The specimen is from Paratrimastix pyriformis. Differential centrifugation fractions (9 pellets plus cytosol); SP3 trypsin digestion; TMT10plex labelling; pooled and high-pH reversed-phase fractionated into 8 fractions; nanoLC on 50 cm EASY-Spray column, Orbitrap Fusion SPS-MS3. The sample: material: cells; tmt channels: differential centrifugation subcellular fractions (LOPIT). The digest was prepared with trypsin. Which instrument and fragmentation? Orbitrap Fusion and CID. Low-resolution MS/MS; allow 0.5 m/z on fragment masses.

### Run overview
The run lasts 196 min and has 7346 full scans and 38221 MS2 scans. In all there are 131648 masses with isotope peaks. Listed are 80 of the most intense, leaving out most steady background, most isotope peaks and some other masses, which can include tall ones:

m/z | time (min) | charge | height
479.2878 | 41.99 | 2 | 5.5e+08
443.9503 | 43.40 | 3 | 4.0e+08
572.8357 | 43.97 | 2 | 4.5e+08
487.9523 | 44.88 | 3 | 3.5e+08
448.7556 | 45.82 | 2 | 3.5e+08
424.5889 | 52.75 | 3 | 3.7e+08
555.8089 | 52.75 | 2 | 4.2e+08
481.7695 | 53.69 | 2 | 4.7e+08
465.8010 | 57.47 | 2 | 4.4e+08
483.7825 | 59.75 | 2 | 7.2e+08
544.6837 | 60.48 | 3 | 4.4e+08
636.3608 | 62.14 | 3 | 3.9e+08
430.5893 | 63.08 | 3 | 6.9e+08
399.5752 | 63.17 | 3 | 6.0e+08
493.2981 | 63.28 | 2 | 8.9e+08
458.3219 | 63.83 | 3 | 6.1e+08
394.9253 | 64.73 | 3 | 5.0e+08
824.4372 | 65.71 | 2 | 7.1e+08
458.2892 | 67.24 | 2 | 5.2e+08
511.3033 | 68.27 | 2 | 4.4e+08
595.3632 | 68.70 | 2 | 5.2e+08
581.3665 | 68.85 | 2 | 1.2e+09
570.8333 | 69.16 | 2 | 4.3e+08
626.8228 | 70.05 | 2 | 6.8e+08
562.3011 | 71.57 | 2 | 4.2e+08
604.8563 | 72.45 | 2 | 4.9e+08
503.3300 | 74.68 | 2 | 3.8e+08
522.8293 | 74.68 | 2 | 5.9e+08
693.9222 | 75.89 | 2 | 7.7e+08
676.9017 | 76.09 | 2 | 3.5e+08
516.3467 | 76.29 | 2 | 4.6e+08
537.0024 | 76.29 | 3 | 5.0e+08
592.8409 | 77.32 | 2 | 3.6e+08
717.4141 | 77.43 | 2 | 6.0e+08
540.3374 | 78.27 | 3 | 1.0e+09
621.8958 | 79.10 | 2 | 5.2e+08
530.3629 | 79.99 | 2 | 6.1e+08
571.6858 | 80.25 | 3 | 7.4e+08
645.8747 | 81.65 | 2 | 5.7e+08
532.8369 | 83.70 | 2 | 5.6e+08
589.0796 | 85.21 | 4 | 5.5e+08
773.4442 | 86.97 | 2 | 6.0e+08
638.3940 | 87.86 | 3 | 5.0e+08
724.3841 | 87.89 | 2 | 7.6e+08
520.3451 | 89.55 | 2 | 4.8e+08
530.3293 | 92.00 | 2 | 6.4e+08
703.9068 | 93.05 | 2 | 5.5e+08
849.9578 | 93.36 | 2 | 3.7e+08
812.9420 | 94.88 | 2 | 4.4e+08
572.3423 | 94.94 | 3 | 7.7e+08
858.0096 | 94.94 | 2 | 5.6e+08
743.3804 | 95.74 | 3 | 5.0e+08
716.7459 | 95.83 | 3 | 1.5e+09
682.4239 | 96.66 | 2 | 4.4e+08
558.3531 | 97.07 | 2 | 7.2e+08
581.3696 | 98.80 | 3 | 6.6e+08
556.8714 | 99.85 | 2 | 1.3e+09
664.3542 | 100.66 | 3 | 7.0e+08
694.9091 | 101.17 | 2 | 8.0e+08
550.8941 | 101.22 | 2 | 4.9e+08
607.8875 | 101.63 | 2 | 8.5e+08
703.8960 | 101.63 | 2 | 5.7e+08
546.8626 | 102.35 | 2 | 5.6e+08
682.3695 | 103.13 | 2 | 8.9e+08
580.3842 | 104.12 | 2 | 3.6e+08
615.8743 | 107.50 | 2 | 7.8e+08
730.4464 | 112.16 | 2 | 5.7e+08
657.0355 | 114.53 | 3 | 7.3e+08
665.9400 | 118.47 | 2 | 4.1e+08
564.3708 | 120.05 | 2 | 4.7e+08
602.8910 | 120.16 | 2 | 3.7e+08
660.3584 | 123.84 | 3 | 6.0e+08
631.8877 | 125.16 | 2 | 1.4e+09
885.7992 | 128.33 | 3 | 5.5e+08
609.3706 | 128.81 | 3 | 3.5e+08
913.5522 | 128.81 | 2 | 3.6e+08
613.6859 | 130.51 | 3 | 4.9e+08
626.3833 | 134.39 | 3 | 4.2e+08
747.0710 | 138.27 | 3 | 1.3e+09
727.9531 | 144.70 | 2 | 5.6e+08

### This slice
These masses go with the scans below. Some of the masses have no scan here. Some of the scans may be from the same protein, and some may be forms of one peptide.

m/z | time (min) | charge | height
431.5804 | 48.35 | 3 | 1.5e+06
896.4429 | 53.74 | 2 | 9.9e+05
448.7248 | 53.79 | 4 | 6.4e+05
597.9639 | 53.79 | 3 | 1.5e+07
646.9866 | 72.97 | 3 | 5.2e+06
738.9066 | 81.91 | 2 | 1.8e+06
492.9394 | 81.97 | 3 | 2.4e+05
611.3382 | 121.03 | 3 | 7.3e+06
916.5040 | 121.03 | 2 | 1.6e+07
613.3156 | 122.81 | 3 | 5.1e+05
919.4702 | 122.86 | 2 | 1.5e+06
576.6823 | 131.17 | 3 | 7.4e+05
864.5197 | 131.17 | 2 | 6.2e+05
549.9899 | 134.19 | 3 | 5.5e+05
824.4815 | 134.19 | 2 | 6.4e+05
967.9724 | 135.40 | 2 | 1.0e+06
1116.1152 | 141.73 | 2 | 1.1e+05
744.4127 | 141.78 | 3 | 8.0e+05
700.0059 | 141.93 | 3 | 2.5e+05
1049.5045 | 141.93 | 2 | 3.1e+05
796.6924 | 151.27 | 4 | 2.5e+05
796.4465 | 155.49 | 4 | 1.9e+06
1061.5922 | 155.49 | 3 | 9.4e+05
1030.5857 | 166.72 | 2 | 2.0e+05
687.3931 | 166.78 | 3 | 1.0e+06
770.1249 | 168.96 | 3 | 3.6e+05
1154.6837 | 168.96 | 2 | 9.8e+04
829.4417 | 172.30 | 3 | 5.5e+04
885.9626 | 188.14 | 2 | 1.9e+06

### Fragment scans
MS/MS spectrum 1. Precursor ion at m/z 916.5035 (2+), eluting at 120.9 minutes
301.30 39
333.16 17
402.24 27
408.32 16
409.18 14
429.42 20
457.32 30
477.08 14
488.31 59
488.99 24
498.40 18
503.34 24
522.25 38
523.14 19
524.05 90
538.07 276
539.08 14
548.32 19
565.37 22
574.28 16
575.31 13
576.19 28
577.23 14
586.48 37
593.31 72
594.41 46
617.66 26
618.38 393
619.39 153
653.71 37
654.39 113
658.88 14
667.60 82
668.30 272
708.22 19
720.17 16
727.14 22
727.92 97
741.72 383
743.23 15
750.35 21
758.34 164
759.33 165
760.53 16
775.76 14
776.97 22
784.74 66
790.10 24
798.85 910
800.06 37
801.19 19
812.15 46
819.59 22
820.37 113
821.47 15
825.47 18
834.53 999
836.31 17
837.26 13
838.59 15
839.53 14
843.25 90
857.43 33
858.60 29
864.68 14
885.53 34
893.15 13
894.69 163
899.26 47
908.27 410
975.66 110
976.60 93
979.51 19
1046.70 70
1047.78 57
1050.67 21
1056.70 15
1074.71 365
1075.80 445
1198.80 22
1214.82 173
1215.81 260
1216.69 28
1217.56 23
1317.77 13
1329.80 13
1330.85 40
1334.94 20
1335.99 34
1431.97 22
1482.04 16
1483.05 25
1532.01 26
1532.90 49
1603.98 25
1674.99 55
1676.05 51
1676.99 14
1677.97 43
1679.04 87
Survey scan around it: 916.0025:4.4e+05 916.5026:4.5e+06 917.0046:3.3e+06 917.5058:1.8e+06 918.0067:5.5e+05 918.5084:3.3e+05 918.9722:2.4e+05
Ion assignments:
- b1+, 301.30
- b2+, 402.24
- b3+, 503.34
- b6++, 538.07
- b4+, 618.38
- b4+ iso1, 619.39
- b9++, 741.72
- y6+, 758.34
- b10++, 798.85
- y7+, 857.43
- b5+, 975.66
- a6+, 1046.70
- b6+, 1074.71
- y8+, 1214.82
Putative peptide: [+229.1629]-ATTDK[+229.1629]VPYFNAF, probability 0.99
From: H/ACA ribonucleoprotein complex subunit (PAPYR_1175, A0ABQ8USB6)

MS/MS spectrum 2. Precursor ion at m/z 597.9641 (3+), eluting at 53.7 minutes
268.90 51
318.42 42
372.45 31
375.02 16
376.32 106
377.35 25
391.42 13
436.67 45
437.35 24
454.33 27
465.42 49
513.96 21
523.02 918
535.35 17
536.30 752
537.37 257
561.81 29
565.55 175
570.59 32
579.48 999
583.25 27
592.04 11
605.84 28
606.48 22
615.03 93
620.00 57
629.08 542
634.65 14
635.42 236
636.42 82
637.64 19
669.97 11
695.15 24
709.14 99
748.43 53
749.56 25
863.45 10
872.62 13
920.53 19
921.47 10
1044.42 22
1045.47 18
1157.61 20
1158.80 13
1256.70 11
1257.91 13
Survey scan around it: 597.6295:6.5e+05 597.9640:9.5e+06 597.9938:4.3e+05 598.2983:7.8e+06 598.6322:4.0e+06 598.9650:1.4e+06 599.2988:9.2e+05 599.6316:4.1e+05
Ion assignments:
- y2++, 268.90
- y3++, 318.42
- b4++, 372.45
- y1+, 376.32
- y1+ iso1, 377.35
- b5++, 436.67
- b2+, 454.33
- b6++, 465.42
- b7-H2O++, 513.96
- b7++, 523.02
- y2+, 536.30
- y2+ iso1, 537.37
- b8++, 579.48
- b3+, 583.25
- b9-H2O++, 620.00
- b9++, 629.08
- y3+, 635.42
- y3+ iso1, 636.42
- b10++, 709.14
- y4+, 748.43
- y4+ iso1, 749.56
- y6+, 920.53
- y6+ iso1, 921.47
- b7+, 1044.42
- b7+ iso1, 1045.47
- b8+, 1157.61
- b8+ iso1, 1158.80
Putative peptide: [+229.1629]-SHEC[+57.0215]EGDLVC[+57.0215]K[+229.1629], probability 0.99
From: H/ACA ribonucleoprotein complex subunit (PAPYR_1175, A0ABQ8USB6)

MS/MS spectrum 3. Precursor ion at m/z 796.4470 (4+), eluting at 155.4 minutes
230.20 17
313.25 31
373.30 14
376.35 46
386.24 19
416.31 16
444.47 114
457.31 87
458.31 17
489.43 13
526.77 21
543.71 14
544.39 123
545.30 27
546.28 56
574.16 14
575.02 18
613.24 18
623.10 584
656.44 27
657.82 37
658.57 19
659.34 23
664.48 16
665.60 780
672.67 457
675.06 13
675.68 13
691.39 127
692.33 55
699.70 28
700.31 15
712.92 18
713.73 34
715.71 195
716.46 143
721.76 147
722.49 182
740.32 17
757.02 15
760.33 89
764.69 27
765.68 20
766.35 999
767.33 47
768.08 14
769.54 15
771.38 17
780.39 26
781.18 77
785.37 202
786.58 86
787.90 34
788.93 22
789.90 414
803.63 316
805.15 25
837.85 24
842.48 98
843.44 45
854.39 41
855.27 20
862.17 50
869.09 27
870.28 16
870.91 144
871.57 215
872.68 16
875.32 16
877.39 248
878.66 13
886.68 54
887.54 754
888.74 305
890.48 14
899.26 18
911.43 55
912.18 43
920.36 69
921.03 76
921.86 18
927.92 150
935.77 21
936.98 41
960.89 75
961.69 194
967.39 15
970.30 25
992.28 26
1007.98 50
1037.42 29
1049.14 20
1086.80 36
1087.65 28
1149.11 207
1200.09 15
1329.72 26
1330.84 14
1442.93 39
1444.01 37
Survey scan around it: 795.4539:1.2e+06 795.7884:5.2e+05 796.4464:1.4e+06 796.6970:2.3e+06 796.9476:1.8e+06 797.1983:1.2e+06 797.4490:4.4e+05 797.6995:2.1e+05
Ion assignments:
- y1+, 376.35
- y6++ or b2+, 444.47
- y3+, 546.28
- y7++, 623.10
- b10++, 665.60
- y8++ or b4+, 672.67
- b11++, 721.76
- b5+, 785.37
- y10++, 789.90
- b12++, 803.63
- b6+, 842.48
- b6+ iso1, 843.44
- y11++ or y19+++, 870.91
- b13++, 877.39
- y6+, 887.54
- y12++, 927.92
- b15++, 970.30
- y13++, 992.28
- b8+, 1086.80
- b8+ iso1, 1087.65
- b16++, 1149.11
- b10+, 1329.72
- b10+ iso1, 1330.84
- b11+, 1442.93
- b11+ iso1, 1444.01
Putative peptide: [+229.1629]-VDEVLGPFNELYFSVK[+229.1629]PDEGIK[+229.1629], probability 0.99
From: H/ACA ribonucleoprotein complex subunit (PAPYR_1175, A0ABQ8USB6)

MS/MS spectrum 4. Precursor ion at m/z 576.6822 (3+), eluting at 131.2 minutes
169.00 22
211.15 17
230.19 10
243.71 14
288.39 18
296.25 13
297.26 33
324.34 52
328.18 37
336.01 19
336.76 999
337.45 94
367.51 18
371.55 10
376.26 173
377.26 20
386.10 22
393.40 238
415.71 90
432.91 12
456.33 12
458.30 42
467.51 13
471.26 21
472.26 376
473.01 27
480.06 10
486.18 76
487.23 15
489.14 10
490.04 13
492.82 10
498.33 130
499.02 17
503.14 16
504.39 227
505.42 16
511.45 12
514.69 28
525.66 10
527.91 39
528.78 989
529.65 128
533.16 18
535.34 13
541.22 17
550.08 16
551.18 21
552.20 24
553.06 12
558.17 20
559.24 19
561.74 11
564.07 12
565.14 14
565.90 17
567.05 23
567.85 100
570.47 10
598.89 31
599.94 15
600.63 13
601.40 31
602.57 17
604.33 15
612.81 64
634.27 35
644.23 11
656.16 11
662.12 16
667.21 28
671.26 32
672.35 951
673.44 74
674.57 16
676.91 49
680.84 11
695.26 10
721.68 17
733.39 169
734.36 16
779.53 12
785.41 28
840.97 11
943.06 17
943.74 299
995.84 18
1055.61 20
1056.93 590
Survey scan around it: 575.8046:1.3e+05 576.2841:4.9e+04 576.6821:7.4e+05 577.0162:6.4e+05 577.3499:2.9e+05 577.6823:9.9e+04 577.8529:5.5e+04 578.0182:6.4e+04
Ion assignments:
- y4++, 336.76
- y1+, 376.26
- y1+ iso1, 377.26
- y5++, 393.40
- b5++, 415.71
- b6++, 472.26
- y7++, 498.33
- y2+, 504.39
- y2+ iso1, 505.42
- b7++, 528.78
- b9++, 612.81
- b3+, 634.27
- y4+, 672.35
- y4+ iso1, 673.44
- b10++, 676.91
- b4+, 733.39
- b4+ iso1, 734.36
- y5+, 785.41
- b6+, 943.74
Putative peptide: [+229.1629]-MLC[+57.0215]VPLLPAQK[+229.1629], probability 0.99
From: Uncharacterized protein (PAPYR_3806, A0ABQ8URV3)

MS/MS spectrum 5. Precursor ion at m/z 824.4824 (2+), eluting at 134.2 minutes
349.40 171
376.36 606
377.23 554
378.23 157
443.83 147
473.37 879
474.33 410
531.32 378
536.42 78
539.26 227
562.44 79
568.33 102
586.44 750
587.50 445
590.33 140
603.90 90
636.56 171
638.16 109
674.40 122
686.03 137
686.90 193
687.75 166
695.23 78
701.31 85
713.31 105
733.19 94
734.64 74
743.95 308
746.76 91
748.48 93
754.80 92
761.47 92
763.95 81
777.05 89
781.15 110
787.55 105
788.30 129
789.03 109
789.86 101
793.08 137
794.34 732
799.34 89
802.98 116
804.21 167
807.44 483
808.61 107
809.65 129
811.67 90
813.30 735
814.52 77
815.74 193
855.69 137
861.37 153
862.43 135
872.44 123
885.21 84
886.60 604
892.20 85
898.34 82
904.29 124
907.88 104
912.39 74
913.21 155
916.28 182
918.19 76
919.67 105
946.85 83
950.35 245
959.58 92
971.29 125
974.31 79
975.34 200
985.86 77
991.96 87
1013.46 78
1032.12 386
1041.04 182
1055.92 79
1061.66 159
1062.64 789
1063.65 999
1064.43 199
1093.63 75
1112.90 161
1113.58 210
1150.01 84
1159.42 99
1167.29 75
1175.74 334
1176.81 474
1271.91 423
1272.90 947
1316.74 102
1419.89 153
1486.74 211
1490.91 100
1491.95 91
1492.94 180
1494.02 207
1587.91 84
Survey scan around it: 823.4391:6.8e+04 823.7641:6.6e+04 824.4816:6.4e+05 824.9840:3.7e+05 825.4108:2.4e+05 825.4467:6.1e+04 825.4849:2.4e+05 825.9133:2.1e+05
Ion assignments:
- a1+, 349.40
- y1+, 376.36
- y2+, 473.37
- y7++, 531.32
- y3+, 586.44
- y9++, 636.56
- b4+, 674.40
- b5+, 787.55
- precursor-H2O++, 815.74
- y7+, 1061.66
- b7+, 1062.64
- b8+, 1175.74
- y9+, 1271.91
- b9+, 1272.90
Putative peptide: [+229.1629]-FPISLC[+57.0215]DIPK[+229.1629], probability 0.99
From: Phosphatidylinositol 3-kinase 1 (PAPYR_272, A0ABQ8UWS0)

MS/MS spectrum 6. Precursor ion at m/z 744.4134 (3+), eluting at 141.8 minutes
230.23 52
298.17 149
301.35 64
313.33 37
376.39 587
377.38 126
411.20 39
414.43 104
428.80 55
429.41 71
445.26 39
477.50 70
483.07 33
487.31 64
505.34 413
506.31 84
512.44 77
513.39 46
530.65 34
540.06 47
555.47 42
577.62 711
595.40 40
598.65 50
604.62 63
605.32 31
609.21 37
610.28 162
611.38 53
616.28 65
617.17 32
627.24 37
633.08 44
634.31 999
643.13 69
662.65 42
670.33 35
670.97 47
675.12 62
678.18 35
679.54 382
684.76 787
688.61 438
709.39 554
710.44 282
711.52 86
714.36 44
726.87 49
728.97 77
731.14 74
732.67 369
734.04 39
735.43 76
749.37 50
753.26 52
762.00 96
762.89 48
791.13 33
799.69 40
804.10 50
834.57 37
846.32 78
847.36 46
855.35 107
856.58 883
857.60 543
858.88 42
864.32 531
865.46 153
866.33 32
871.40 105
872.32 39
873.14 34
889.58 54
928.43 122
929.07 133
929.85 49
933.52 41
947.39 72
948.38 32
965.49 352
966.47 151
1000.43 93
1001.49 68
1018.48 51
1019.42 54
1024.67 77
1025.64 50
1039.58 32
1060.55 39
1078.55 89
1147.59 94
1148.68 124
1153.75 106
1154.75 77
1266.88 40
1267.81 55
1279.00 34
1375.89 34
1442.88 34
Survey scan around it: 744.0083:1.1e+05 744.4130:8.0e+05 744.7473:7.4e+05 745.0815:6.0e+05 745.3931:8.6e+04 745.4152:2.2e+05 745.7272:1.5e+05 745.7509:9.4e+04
Ion assignments:
- b1+, 301.35
- y1+, 376.39
- y1+ iso1, 377.38
- b2+, 414.43
- y2-H2O+, 487.31
- y2+, 505.34
- y2+ iso1, 506.31
- b9++, 577.62
- b4+, 610.28
- b4+ iso1, 611.38
- y3+, 634.31
- y10-H2O++, 679.54
- b11++, 684.76
- y10++, 688.61
- b5+, 709.39
- b5+ iso1, 710.44
- y4+, 749.37
- y11++, 762.00
- b6+, 856.58
- b6+ iso1, 857.60
- y5+ or b14++, 864.32
- b15++, 928.43
- y6+, 965.49
- y6+ iso1, 966.47
- b8+, 1024.67
- b8+ iso1, 1025.64
- y7-H2O+, 1060.55
- y7+, 1078.55
- b9+, 1153.75
- b9+ iso1, 1154.75
- b10+, 1266.88
Putative peptide: [+229.1629]-ALPVVFPAELTDDEEK[+229.1629], probability 0.99
From: Phosphatidylinositol 3-kinase 1 (PAPYR_272, A0ABQ8UWS0)

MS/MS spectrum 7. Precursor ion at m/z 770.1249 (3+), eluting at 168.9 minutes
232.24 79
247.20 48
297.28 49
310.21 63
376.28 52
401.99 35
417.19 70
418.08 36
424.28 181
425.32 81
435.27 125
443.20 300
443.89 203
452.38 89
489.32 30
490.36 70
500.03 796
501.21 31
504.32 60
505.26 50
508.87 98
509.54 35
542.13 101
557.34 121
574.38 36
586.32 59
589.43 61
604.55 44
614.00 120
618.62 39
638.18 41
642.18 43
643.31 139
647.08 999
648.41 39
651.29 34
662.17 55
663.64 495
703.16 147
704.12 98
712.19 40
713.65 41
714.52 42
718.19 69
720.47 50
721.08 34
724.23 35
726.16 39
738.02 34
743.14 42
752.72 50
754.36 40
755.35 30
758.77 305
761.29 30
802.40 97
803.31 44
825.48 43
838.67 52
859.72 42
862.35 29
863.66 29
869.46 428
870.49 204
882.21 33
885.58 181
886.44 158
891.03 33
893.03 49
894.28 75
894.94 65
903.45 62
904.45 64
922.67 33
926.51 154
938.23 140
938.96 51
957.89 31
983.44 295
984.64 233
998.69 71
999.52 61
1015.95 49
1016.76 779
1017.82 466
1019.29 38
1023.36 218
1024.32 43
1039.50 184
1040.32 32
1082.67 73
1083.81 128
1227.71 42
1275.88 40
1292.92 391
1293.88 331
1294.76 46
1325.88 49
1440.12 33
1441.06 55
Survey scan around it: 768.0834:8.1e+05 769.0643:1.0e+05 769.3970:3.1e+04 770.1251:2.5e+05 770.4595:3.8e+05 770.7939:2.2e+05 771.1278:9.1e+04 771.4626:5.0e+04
Ion assignments:
- y2+, 232.24
- y9++, 435.27
- b6++, 452.38
- b2+, 490.36
- b7++, 508.87
- y11++, 542.13
- b8++, 557.34
- y6+, 586.32
- b9++, 614.00
- y7+, 643.31
- y13++, 647.08
- b10++, 663.64
- b4+ or y14++, 703.16
- b5+, 802.40
- b5+ iso1, 803.31
- y9+, 869.46
- y9+ iso1, 870.49
- b6-H2O+, 885.58
- b6+, 903.45
- b16++, 926.51
- y10+, 983.44
- b7+, 1016.76
- b7+ iso1, 1017.82
- b18++, 1039.50
- y11+, 1082.67
- y13+, 1292.92
- y13+ iso1, 1293.88
- b10+, 1325.88
Putative peptide: [+229.1629]-FLVNVTLPIVNPEGGALLGR, probability 0.99
From: Phosphatidylinositol 3-kinase 1 (PAPYR_272, A0ABQ8UWS0)

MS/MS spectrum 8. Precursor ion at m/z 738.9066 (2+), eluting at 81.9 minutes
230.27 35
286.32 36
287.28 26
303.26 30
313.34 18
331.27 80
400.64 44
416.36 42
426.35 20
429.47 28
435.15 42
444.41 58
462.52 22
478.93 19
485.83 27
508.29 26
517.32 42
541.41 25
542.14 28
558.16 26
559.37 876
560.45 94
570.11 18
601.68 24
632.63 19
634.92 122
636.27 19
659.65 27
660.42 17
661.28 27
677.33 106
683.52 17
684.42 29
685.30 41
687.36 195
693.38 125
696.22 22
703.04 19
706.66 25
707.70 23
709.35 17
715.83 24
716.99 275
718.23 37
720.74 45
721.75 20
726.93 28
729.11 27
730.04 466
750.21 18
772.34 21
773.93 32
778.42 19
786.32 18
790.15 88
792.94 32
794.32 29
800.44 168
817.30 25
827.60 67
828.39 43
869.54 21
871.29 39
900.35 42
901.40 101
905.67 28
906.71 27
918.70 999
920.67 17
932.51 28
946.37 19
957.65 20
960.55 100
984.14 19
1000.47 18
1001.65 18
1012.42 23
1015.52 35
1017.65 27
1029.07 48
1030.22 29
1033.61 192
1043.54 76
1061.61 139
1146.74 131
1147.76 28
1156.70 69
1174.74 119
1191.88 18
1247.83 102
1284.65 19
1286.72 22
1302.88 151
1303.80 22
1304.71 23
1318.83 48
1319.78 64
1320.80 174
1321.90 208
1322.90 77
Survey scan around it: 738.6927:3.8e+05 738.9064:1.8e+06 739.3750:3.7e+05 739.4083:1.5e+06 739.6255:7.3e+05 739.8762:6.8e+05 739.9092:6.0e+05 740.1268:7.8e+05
Ion assignments:
- b1+, 331.27
- b2+, 444.41
- y4+, 517.32
- b3-H2O+, 541.41
- b3+, 559.37
- b3+ iso1, 560.45
- y5+, 677.33
- b4+, 687.36
- precursor-H2O++, 730.04
- b5+, 800.44
- y7-NH3+, 901.40
- y7+, 918.70
- b6+, 960.55
- y8-H2O+, 1015.52
- y8+, 1033.61
- b7-H2O+, 1043.54
- b7+, 1061.61
- y9+, 1146.74
- y9+ iso1, 1147.76
- b8-H2O+, 1156.70
- b8+, 1174.74
- b9+, 1302.88
- b9+ iso1, 1303.80
Putative peptide: [+229.1629]-TLDQIC[+57.0215]TIQR, probability 0.99
From: Serine/threonine-protein phosphatase (PAPYR_5703, A0ABQ8UMD8)

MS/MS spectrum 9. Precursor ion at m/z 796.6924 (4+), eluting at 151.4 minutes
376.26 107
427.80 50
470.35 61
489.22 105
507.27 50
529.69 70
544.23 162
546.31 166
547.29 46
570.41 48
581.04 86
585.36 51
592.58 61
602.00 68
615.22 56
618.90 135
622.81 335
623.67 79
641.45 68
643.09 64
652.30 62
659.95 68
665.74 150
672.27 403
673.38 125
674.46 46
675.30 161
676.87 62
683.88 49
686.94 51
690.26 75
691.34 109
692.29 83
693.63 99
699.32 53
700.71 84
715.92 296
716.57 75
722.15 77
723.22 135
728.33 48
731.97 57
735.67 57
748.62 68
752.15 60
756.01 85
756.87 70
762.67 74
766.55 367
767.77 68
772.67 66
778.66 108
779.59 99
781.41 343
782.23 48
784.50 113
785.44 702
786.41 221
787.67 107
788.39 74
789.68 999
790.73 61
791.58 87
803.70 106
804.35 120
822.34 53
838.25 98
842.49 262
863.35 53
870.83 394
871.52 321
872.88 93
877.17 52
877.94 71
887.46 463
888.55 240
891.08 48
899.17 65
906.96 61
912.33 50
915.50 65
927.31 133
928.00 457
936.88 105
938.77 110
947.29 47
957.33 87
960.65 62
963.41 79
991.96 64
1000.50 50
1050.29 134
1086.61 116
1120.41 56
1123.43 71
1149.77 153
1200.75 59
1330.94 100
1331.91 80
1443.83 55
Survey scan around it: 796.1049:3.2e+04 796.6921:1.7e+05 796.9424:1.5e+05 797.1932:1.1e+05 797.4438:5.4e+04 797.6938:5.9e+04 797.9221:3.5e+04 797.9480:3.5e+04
Relative to scan 3, the neutral mass is about 0.98 Da heavier. Recurring here: that scan's b10++, y1+, y3+, y6+, y7++, y10++, y12++ and y13++.
Ion assignments:
- y1+, 376.26
- y2+, 489.22
- y3+, 546.31
- y3+ iso1, 547.29
- y11+++, 581.04
- y12+++, 618.90
- y7++, 622.81
- b10++, 665.74
- b4+, 672.27
- b4+ iso1, 673.38
- y4+, 675.30
- y9++, 715.92
- y16+++, 781.41
- b5+, 785.44
- b5+ iso1, 786.41
- y10++, 789.68
- b12++, 804.35
- y18+++, 838.25
- b6+, 842.49
- y11++, 870.83
- y6+, 887.46
- y6+ iso1, 888.55
- y12++, 928.00
- y13++, 991.96
- b8+, 1086.61
- b11+, 1443.83
Putative peptide: [+229.1629]-VDEVLGPFN[+0.9840]ELYFSVK[+229.1629]PDEGIK[+229.1629], probability 0.90
From: H/ACA ribonucleoprotein complex subunit (PAPYR_1175, A0ABQ8USB6)

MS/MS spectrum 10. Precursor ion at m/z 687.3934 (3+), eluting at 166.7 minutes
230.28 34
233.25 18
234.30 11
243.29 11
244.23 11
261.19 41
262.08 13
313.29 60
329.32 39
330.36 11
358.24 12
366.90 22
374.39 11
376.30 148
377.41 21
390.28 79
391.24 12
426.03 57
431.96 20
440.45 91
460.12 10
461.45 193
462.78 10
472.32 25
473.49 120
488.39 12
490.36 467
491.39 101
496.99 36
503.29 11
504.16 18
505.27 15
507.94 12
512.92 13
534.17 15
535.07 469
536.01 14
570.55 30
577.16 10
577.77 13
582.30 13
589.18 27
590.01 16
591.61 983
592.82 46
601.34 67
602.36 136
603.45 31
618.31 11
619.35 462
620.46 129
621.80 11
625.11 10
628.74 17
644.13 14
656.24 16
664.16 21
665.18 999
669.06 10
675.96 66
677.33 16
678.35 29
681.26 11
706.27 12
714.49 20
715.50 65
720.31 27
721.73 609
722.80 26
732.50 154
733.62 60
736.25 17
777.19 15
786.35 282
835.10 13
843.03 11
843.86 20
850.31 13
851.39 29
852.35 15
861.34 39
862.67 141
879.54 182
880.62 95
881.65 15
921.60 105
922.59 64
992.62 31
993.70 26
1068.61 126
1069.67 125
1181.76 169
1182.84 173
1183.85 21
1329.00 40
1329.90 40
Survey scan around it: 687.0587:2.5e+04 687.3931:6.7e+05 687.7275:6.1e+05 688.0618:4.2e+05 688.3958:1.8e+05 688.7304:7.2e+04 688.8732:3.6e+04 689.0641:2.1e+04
Ion assignments:
- b1+, 329.32
- y4++, 366.90
- y1+, 376.30
- y1+ iso1, 377.41
- y5++, 440.45
- b6++, 461.45
- y2-H2O+, 472.32
- y2+, 490.36
- y2+ iso1, 491.39
- y6++, 496.99
- b7++, 535.07
- y7++, 570.55
- b8++, 591.61
- y3-H2O+, 601.34
- y3-NH3+, 602.36
- y3-NH3+ iso1, 603.45
- y3+, 619.35
- y3+ iso1, 620.46
- b9++, 665.18
- y4-H2O+, 714.49
- y4-NH3+, 715.50
- b10++, 721.73
- y4+, 732.50
- y4+ iso1, 733.62
- b11++, 786.35
- y5+, 879.54
- y5+ iso1, 880.62
- b6+, 921.60
- b6+ iso1, 922.59
- y6+, 992.62
- b7+, 1068.61
- b8+, 1181.76
Putative peptide: [+229.1629]-VPYFNAFIFLENK[+229.1629], probability 0.99
From: H/ACA ribonucleoprotein complex subunit (PAPYR_1175, A0ABQ8USB6)

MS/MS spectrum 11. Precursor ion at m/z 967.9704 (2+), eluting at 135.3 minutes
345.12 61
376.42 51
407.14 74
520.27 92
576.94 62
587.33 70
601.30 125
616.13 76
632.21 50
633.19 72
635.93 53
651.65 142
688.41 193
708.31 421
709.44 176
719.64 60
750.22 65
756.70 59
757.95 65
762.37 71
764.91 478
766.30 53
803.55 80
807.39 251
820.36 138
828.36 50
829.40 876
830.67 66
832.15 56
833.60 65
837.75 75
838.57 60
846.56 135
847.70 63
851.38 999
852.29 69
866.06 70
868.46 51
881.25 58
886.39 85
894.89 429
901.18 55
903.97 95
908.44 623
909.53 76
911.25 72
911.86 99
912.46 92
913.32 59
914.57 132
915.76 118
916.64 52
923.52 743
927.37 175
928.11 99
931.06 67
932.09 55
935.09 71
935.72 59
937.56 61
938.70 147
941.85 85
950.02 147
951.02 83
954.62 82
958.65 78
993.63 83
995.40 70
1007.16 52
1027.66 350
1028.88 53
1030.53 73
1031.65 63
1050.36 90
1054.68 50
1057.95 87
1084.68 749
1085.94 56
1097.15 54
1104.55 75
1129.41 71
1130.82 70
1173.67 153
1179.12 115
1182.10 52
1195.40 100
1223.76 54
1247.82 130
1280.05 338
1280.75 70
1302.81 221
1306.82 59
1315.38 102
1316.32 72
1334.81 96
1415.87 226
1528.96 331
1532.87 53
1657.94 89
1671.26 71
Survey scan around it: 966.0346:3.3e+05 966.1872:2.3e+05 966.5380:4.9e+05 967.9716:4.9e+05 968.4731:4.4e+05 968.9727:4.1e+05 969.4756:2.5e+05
Ion assignments:
- y5+, 520.27
- b3+, 601.30
- b4+, 688.41
- y7+, 762.37
- b5+, 851.38
- b5+ iso1, 852.29
- b6+, 908.44
- b6+ iso1, 909.53
- y10+, 1027.66
- y11+, 1084.68
- b9+, 1173.67
- y12+, 1247.82
- b10+, 1302.81
- y13+, 1334.81
- b11+, 1415.87
- b12+, 1528.96
- b13+, 1657.94
Putative peptide: [+229.1629]-DQQSYGPPAEIIEMGA, probability 0.99
From: H/ACA ribonucleoprotein complex subunit (PAPYR_1175, A0ABQ8USB6)

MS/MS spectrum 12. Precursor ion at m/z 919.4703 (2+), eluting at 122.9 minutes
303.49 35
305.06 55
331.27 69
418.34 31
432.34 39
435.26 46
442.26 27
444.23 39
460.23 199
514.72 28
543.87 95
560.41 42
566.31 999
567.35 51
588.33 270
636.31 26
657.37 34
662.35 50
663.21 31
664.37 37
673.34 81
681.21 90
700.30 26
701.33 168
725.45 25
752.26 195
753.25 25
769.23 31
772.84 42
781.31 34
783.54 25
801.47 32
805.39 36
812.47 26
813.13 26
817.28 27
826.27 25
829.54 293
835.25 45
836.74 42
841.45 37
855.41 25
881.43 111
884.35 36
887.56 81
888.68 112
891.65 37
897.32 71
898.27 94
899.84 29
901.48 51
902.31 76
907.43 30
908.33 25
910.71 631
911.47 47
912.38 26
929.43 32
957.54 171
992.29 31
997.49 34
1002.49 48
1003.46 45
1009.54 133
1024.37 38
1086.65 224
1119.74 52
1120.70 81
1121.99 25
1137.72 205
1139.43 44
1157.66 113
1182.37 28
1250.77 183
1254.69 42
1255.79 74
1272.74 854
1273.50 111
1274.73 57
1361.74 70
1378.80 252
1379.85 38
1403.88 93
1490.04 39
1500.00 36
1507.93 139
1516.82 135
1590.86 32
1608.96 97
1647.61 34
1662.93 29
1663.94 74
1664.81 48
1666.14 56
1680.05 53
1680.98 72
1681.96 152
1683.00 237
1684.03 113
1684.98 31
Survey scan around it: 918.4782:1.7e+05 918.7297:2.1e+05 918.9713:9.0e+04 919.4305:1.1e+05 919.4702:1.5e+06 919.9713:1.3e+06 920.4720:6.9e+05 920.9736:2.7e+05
Ion assignments:
- b1+, 331.27
- y3-NH3+, 418.34
- a2+, 432.34
- y3+, 435.26
- b2-H2O+, 442.26
- b2+, 460.23
- a3+, 560.41
- y4+, 566.31
- y4+ iso1, 567.35
- b3+, 588.33
- y5-NH3+, 664.37
- a4+, 673.34
- y5+, 681.21
- b4+, 701.33
- y6+, 752.26
- y6+ iso1, 753.25
- a5+, 801.47
- b5-NH3+, 812.47
- b5+, 829.54
- y7+, 881.43
- precursor-H2O++, 910.71
- b6+, 957.54
- y8+, 1009.54
- b7+, 1086.65
- y9-NH3+, 1120.70
- y9+, 1137.72
- b8+, 1157.66
- y10+, 1250.77
- b9-H2O+, 1254.69
- b9-NH3+, 1255.79
- b9+, 1272.74
- y11-NH3+, 1361.74
- y11+, 1378.80
- y11+ iso1, 1379.85
- b10+, 1403.88
- y12+, 1507.93
- b11+, 1516.82
- b12+, 1663.94
- b12+ iso1, 1664.81
Putative peptide: [+229.1629]-TEQLQQEADMLFR, probability 0.99
From: Uncharacterized protein (PAPYR_3806, A0ABQ8URV3)

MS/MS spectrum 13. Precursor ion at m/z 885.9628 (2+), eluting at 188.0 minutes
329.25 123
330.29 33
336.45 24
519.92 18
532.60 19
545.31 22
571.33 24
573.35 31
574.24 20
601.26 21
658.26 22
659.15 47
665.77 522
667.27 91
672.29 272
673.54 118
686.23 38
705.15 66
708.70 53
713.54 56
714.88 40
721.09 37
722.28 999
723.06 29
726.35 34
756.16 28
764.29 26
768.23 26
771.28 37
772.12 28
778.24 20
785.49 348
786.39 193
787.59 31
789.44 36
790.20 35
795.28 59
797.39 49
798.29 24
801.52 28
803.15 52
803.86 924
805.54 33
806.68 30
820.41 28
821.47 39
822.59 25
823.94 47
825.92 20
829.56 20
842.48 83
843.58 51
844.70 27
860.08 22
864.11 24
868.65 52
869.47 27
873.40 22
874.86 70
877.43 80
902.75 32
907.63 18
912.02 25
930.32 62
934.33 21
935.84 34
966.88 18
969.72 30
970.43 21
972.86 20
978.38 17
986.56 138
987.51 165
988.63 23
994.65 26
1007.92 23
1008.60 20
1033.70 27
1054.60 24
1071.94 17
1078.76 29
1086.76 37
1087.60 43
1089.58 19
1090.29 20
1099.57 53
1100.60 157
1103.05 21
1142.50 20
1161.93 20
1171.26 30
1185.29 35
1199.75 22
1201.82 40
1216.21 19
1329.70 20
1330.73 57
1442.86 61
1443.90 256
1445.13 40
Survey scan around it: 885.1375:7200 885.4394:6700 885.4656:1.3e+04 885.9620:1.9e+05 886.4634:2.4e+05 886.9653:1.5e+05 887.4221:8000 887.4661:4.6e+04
Relative to scan 3, the neutral mass is about 1411.85 Da lighter. Recurring here: that scan's b5+, b6+, b8+ and b10+.
Ion assignments:
- b1+ or y2+, 329.25
- a3+, 545.31
- y4+, 571.33
- b3+, 573.35
- y5-H2O+, 667.27
- b4+, 672.29
- b5+, 785.49
- b5+ iso1, 786.39
- b6+, 842.48
- b6+ iso1, 843.58
- y8+, 986.56
- b8+, 1086.76
- y9+, 1099.57
- b10+, 1329.70
Putative peptide: [+229.1629]-VDEVLGPFNELYF, probability 0.99
From: H/ACA ribonucleoprotein complex subunit (PAPYR_1175, A0ABQ8USB6)

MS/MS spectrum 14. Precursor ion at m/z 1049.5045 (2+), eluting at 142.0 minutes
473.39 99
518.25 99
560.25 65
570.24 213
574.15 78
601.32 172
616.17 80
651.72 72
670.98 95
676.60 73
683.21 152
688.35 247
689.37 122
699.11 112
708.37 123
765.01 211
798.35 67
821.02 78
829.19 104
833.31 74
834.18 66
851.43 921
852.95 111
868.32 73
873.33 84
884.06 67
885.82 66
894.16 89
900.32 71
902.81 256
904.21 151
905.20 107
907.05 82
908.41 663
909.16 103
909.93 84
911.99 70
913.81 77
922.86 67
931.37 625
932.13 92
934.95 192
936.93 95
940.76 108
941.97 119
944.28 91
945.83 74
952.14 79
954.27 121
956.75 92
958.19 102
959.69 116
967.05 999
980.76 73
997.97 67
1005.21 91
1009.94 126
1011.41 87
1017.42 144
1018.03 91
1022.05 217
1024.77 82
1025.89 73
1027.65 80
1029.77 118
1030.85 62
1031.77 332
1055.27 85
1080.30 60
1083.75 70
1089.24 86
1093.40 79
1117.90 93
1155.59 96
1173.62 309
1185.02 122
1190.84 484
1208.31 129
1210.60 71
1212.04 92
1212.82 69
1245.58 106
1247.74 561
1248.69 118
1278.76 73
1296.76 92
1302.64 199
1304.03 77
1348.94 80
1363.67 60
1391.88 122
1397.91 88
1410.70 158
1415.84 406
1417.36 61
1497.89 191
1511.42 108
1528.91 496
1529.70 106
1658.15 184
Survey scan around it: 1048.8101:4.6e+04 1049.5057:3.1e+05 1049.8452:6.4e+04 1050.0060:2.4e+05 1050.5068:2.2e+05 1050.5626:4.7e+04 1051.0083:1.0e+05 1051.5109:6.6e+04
Relative to scan 11, this peptide measures about 163.07 Da heavier. Shared peaks include scan 11's b3+, b4+, b5+, b6+, b9+, b10+, b11+ and b12+. Shifted by that mass: scan 11's y5+ to 683.21 (y6+ here), y10+ to 1190.84 (y11+ here), y11+ to 1247.74 (y12+ here), y12+ to 1410.70 (y13+ here), y13+ to 1497.89 (y14+ here).
Ion assignments:
- b2+, 473.39
- y5+, 570.24
- b3+, 601.32
- y6+, 683.21
- b4+, 688.35
- b4+ iso1, 689.37
- b5-H2O+, 833.31
- b5+, 851.43
- b6+, 908.41
- y10+, 1093.40
- b9-H2O+, 1155.59
- b9+, 1173.62
- y11+, 1190.84
- y12+, 1247.74
- y12+ iso1, 1248.69
- b10+, 1302.64
- y13+, 1410.70
- b11+, 1415.84
- y14+, 1497.89
- b12+, 1528.91
Putative peptide: [+229.1629]-DQQSYGPPAEIIEM[+15.9949]GAF, probability 0.99
From: H/ACA ribonucleoprotein complex subunit (PAPYR_1175, A0ABQ8USB6)

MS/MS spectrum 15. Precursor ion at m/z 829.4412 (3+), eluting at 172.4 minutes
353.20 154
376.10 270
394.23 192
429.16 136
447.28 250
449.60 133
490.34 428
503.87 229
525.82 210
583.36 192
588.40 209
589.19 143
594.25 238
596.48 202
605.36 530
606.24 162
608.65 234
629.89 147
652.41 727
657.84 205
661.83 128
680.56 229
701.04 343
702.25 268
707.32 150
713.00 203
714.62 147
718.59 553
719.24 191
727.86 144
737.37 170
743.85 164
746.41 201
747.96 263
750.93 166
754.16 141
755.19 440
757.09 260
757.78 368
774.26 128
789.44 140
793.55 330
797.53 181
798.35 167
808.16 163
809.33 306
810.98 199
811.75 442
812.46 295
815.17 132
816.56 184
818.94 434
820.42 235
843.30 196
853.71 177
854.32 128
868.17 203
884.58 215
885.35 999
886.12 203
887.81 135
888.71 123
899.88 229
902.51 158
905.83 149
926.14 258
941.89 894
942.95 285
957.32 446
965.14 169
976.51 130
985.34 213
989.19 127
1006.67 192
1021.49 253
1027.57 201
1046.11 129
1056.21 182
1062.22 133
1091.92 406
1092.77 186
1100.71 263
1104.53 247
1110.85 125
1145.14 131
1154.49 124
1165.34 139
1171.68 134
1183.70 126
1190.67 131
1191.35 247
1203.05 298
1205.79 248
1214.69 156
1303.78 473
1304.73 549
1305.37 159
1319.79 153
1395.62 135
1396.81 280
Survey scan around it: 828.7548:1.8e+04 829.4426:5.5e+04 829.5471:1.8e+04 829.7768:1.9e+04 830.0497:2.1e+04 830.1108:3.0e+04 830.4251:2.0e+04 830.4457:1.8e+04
Ion assignments:
- y1+, 376.10
- y2+, 490.34
- y3+, 605.36
- y3+ iso1, 606.24
- b8++, 652.41
- b9++, 701.04
- y4+, 718.59
- b10++, 757.78
- b13++, 885.35
- y6+, 902.51
- b14++, 941.89
- b6+, 1027.57
- b16++, 1056.21
- y9+, 1183.70
- b7+, 1190.67
- b8+, 1303.78
Putative peptide: [+229.1629]-C[+57.0215]M[+15.9949]EVFDYLPIAALIDNK[+229.1629], probability 0.99
From: Serine/threonine-protein phosphatase (PAPYR_5703, A0ABQ8UMD8)

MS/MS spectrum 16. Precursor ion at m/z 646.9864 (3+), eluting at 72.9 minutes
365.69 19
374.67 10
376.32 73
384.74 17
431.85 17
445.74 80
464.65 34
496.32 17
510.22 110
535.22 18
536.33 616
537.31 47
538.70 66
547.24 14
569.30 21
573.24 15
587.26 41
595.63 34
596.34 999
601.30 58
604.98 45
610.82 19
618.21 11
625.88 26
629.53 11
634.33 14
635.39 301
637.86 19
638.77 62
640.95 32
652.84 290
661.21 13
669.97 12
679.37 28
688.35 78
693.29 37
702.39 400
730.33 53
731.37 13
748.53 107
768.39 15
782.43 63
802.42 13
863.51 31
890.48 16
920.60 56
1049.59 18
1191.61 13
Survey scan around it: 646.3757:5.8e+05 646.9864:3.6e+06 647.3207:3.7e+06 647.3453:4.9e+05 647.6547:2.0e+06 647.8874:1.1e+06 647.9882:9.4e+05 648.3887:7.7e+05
Relative to scan 2, the neutral mass is about 147.07 Da heavier. Shared peaks include that scan's y1+, y2+, y3+, y4+ and y6+. Moved by the same mass, divided by the ion's charge: that scan's b2+ to 601.30 (b3+ here), b3+ to 730.33 (b4+ here), b4++ to 445.74 (b5++ here), b5++ to 510.22 (b6++ here), b6++ to 538.70 (b7++ here).
Ion assignments:
- y1+, 376.32
- b5++, 445.74
- b6++, 510.22
- y2+, 536.33
- y2+ iso1, 537.31
- b7++, 538.70
- b8-H2O++, 587.26
- b8++, 596.34
- b3+, 601.30
- y3+, 635.39
- b9++, 652.84
- b10++, 702.39
- b4+, 730.33
- b4+ iso1, 731.37
- y4+, 748.53
- y5+, 863.51
- y6+, 920.60
Putative peptide: [+229.1629]-FSHEC[+57.0215]EGDLVC[+57.0215]K[+229.1629], probability 0.99
From: H/ACA ribonucleoprotein complex subunit (PAPYR_1175, A0ABQ8USB6)

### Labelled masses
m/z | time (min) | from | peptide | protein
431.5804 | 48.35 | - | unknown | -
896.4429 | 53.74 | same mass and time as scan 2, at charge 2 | [+229.1629]-SHEC[+57.0215]EGDLVC[+57.0215]K[+229.1629] | H/ACA ribonucleoprotein complex subunit (A0ABQ8USB6)
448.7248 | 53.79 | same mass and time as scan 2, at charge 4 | [+229.1629]-SHEC[+57.0215]EGDLVC[+57.0215]K[+229.1629] | H/ACA ribonucleoprotein complex subunit (A0ABQ8USB6)
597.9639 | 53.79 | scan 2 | [+229.1629]-SHEC[+57.0215]EGDLVC[+57.0215]K[+229.1629] | H/ACA ribonucleoprotein complex subunit (A0ABQ8USB6)
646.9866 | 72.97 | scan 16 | [+229.1629]-FSHEC[+57.0215]EGDLVC[+57.0215]K[+229.1629] | H/ACA ribonucleoprotein complex subunit (A0ABQ8USB6)
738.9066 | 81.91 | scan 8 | [+229.1629]-TLDQIC[+57.0215]TIQR | Serine/threonine-protein phosphatase (A0ABQ8UMD8)
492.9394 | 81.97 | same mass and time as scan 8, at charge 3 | [+229.1629]-TLDQIC[+57.0215]TIQR | Serine/threonine-protein phosphatase (A0ABQ8UMD8)
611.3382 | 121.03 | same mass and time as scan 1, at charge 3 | [+229.1629]-ATTDK[+229.1629]VPYFNAF | H/ACA ribonucleoprotein complex subunit (A0ABQ8USB6)
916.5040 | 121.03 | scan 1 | [+229.1629]-ATTDK[+229.1629]VPYFNAF | H/ACA ribonucleoprotein complex subunit (A0ABQ8USB6)
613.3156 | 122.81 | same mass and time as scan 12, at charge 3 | [+229.1629]-TEQLQQEADMLFR | Uncharacterized protein (A0ABQ8URV3)
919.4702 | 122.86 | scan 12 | [+229.1629]-TEQLQQEADMLFR | Uncharacterized protein (A0ABQ8URV3)
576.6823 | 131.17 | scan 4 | [+229.1629]-MLC[+57.0215]VPLLPAQK[+229.1629] | Uncharacterized protein (A0ABQ8URV3)
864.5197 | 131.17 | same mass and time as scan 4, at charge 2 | [+229.1629]-MLC[+57.0215]VPLLPAQK[+229.1629] | Uncharacterized protein (A0ABQ8URV3)
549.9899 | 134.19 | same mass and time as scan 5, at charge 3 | [+229.1629]-FPISLC[+57.0215]DIPK[+229.1629] | Phosphatidylinositol 3-kinase 1 (A0ABQ8UWS0)
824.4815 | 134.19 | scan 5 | [+229.1629]-FPISLC[+57.0215]DIPK[+229.1629] | Phosphatidylinositol 3-kinase 1 (A0ABQ8UWS0)
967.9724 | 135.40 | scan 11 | [+229.1629]-DQQSYGPPAEIIEMGA | H/ACA ribonucleoprotein complex subunit (A0ABQ8USB6)
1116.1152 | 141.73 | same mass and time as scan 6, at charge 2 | [+229.1629]-ALPVVFPAELTDDEEK[+229.1629] | Phosphatidylinositol 3-kinase 1 (A0ABQ8UWS0)
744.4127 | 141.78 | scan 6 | [+229.1629]-ALPVVFPAELTDDEEK[+229.1629] | Phosphatidylinositol 3-kinase 1 (A0ABQ8UWS0)
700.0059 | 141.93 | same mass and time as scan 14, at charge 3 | [+229.1629]-DQQSYGPPAEIIEM[+15.9949]GAF | H/ACA ribonucleoprotein complex subunit (A0ABQ8USB6)
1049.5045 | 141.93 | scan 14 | [+229.1629]-DQQSYGPPAEIIEM[+15.9949]GAF | H/ACA ribonucleoprotein complex subunit (A0ABQ8USB6)
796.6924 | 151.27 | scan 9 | [+229.1629]-VDEVLGPFN[+0.9840]ELYFSVK[+229.1629]PDEGIK[+229.1629] | H/ACA ribonucleoprotein complex subunit (A0ABQ8USB6)
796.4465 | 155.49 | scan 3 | [+229.1629]-VDEVLGPFNELYFSVK[+229.1629]PDEGIK[+229.1629] | H/ACA ribonucleoprotein complex subunit (A0ABQ8USB6)
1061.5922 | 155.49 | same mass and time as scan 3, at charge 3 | [+229.1629]-VDEVLGPFNELYFSVK[+229.1629]PDEGIK[+229.1629] | H/ACA ribonucleoprotein complex subunit (A0ABQ8USB6)
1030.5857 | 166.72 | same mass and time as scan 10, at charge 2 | [+229.1629]-VPYFNAFIFLENK[+229.1629] | H/ACA ribonucleoprotein complex subunit (A0ABQ8USB6)
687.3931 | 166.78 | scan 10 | [+229.1629]-VPYFNAFIFLENK[+229.1629] | H/ACA ribonucleoprotein complex subunit (A0ABQ8USB6)
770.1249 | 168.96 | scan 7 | [+229.1629]-FLVNVTLPIVNPEGGALLGR | Phosphatidylinositol 3-kinase 1 (A0ABQ8UWS0)
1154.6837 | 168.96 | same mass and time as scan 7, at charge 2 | [+229.1629]-FLVNVTLPIVNPEGGALLGR | Phosphatidylinositol 3-kinase 1 (A0ABQ8UWS0)
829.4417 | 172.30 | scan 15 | [+229.1629]-C[+57.0215]M[+15.9949]EVFDYLPIAALIDNK[+229.1629] | Serine/threonine-protein phosphatase (A0ABQ8UMD8)
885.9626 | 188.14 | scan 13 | [+229.1629]-VDEVLGPFNELYF | H/ACA ribonucleoprotein complex subunit (A0ABQ8USB6)

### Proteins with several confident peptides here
- Scans 1, 2, 3, 9, 10, 11, 13, 14 and 16: 8 peptides of H/ACA ribonucleoprotein complex subunit (PAPYR_1175, A0ABQ8USB6). These scans cover residues 33-78 and 84-105 of its 199 residues.
- Scans 4 and 12: 2 peptides of Uncharacterized protein (PAPYR_3806, A0ABQ8URV3). These scans cover residues 160-170 and 394-406 of its 421 residues.
- Scans 5, 6 and 7: 3 peptides of Phosphatidylinositol 3-kinase 1 (PAPYR_272, A0ABQ8UWS0). These scans cover residues 844-863, 1055-1064 and 1179-1194 of its 1939 residues.
- Scans 8 and 15: 2 peptides of Serine/threonine-protein phosphatase (PAPYR_5703, A0ABQ8UMD8). These scans cover residues 164-180 and 194-203 of its 329 residues.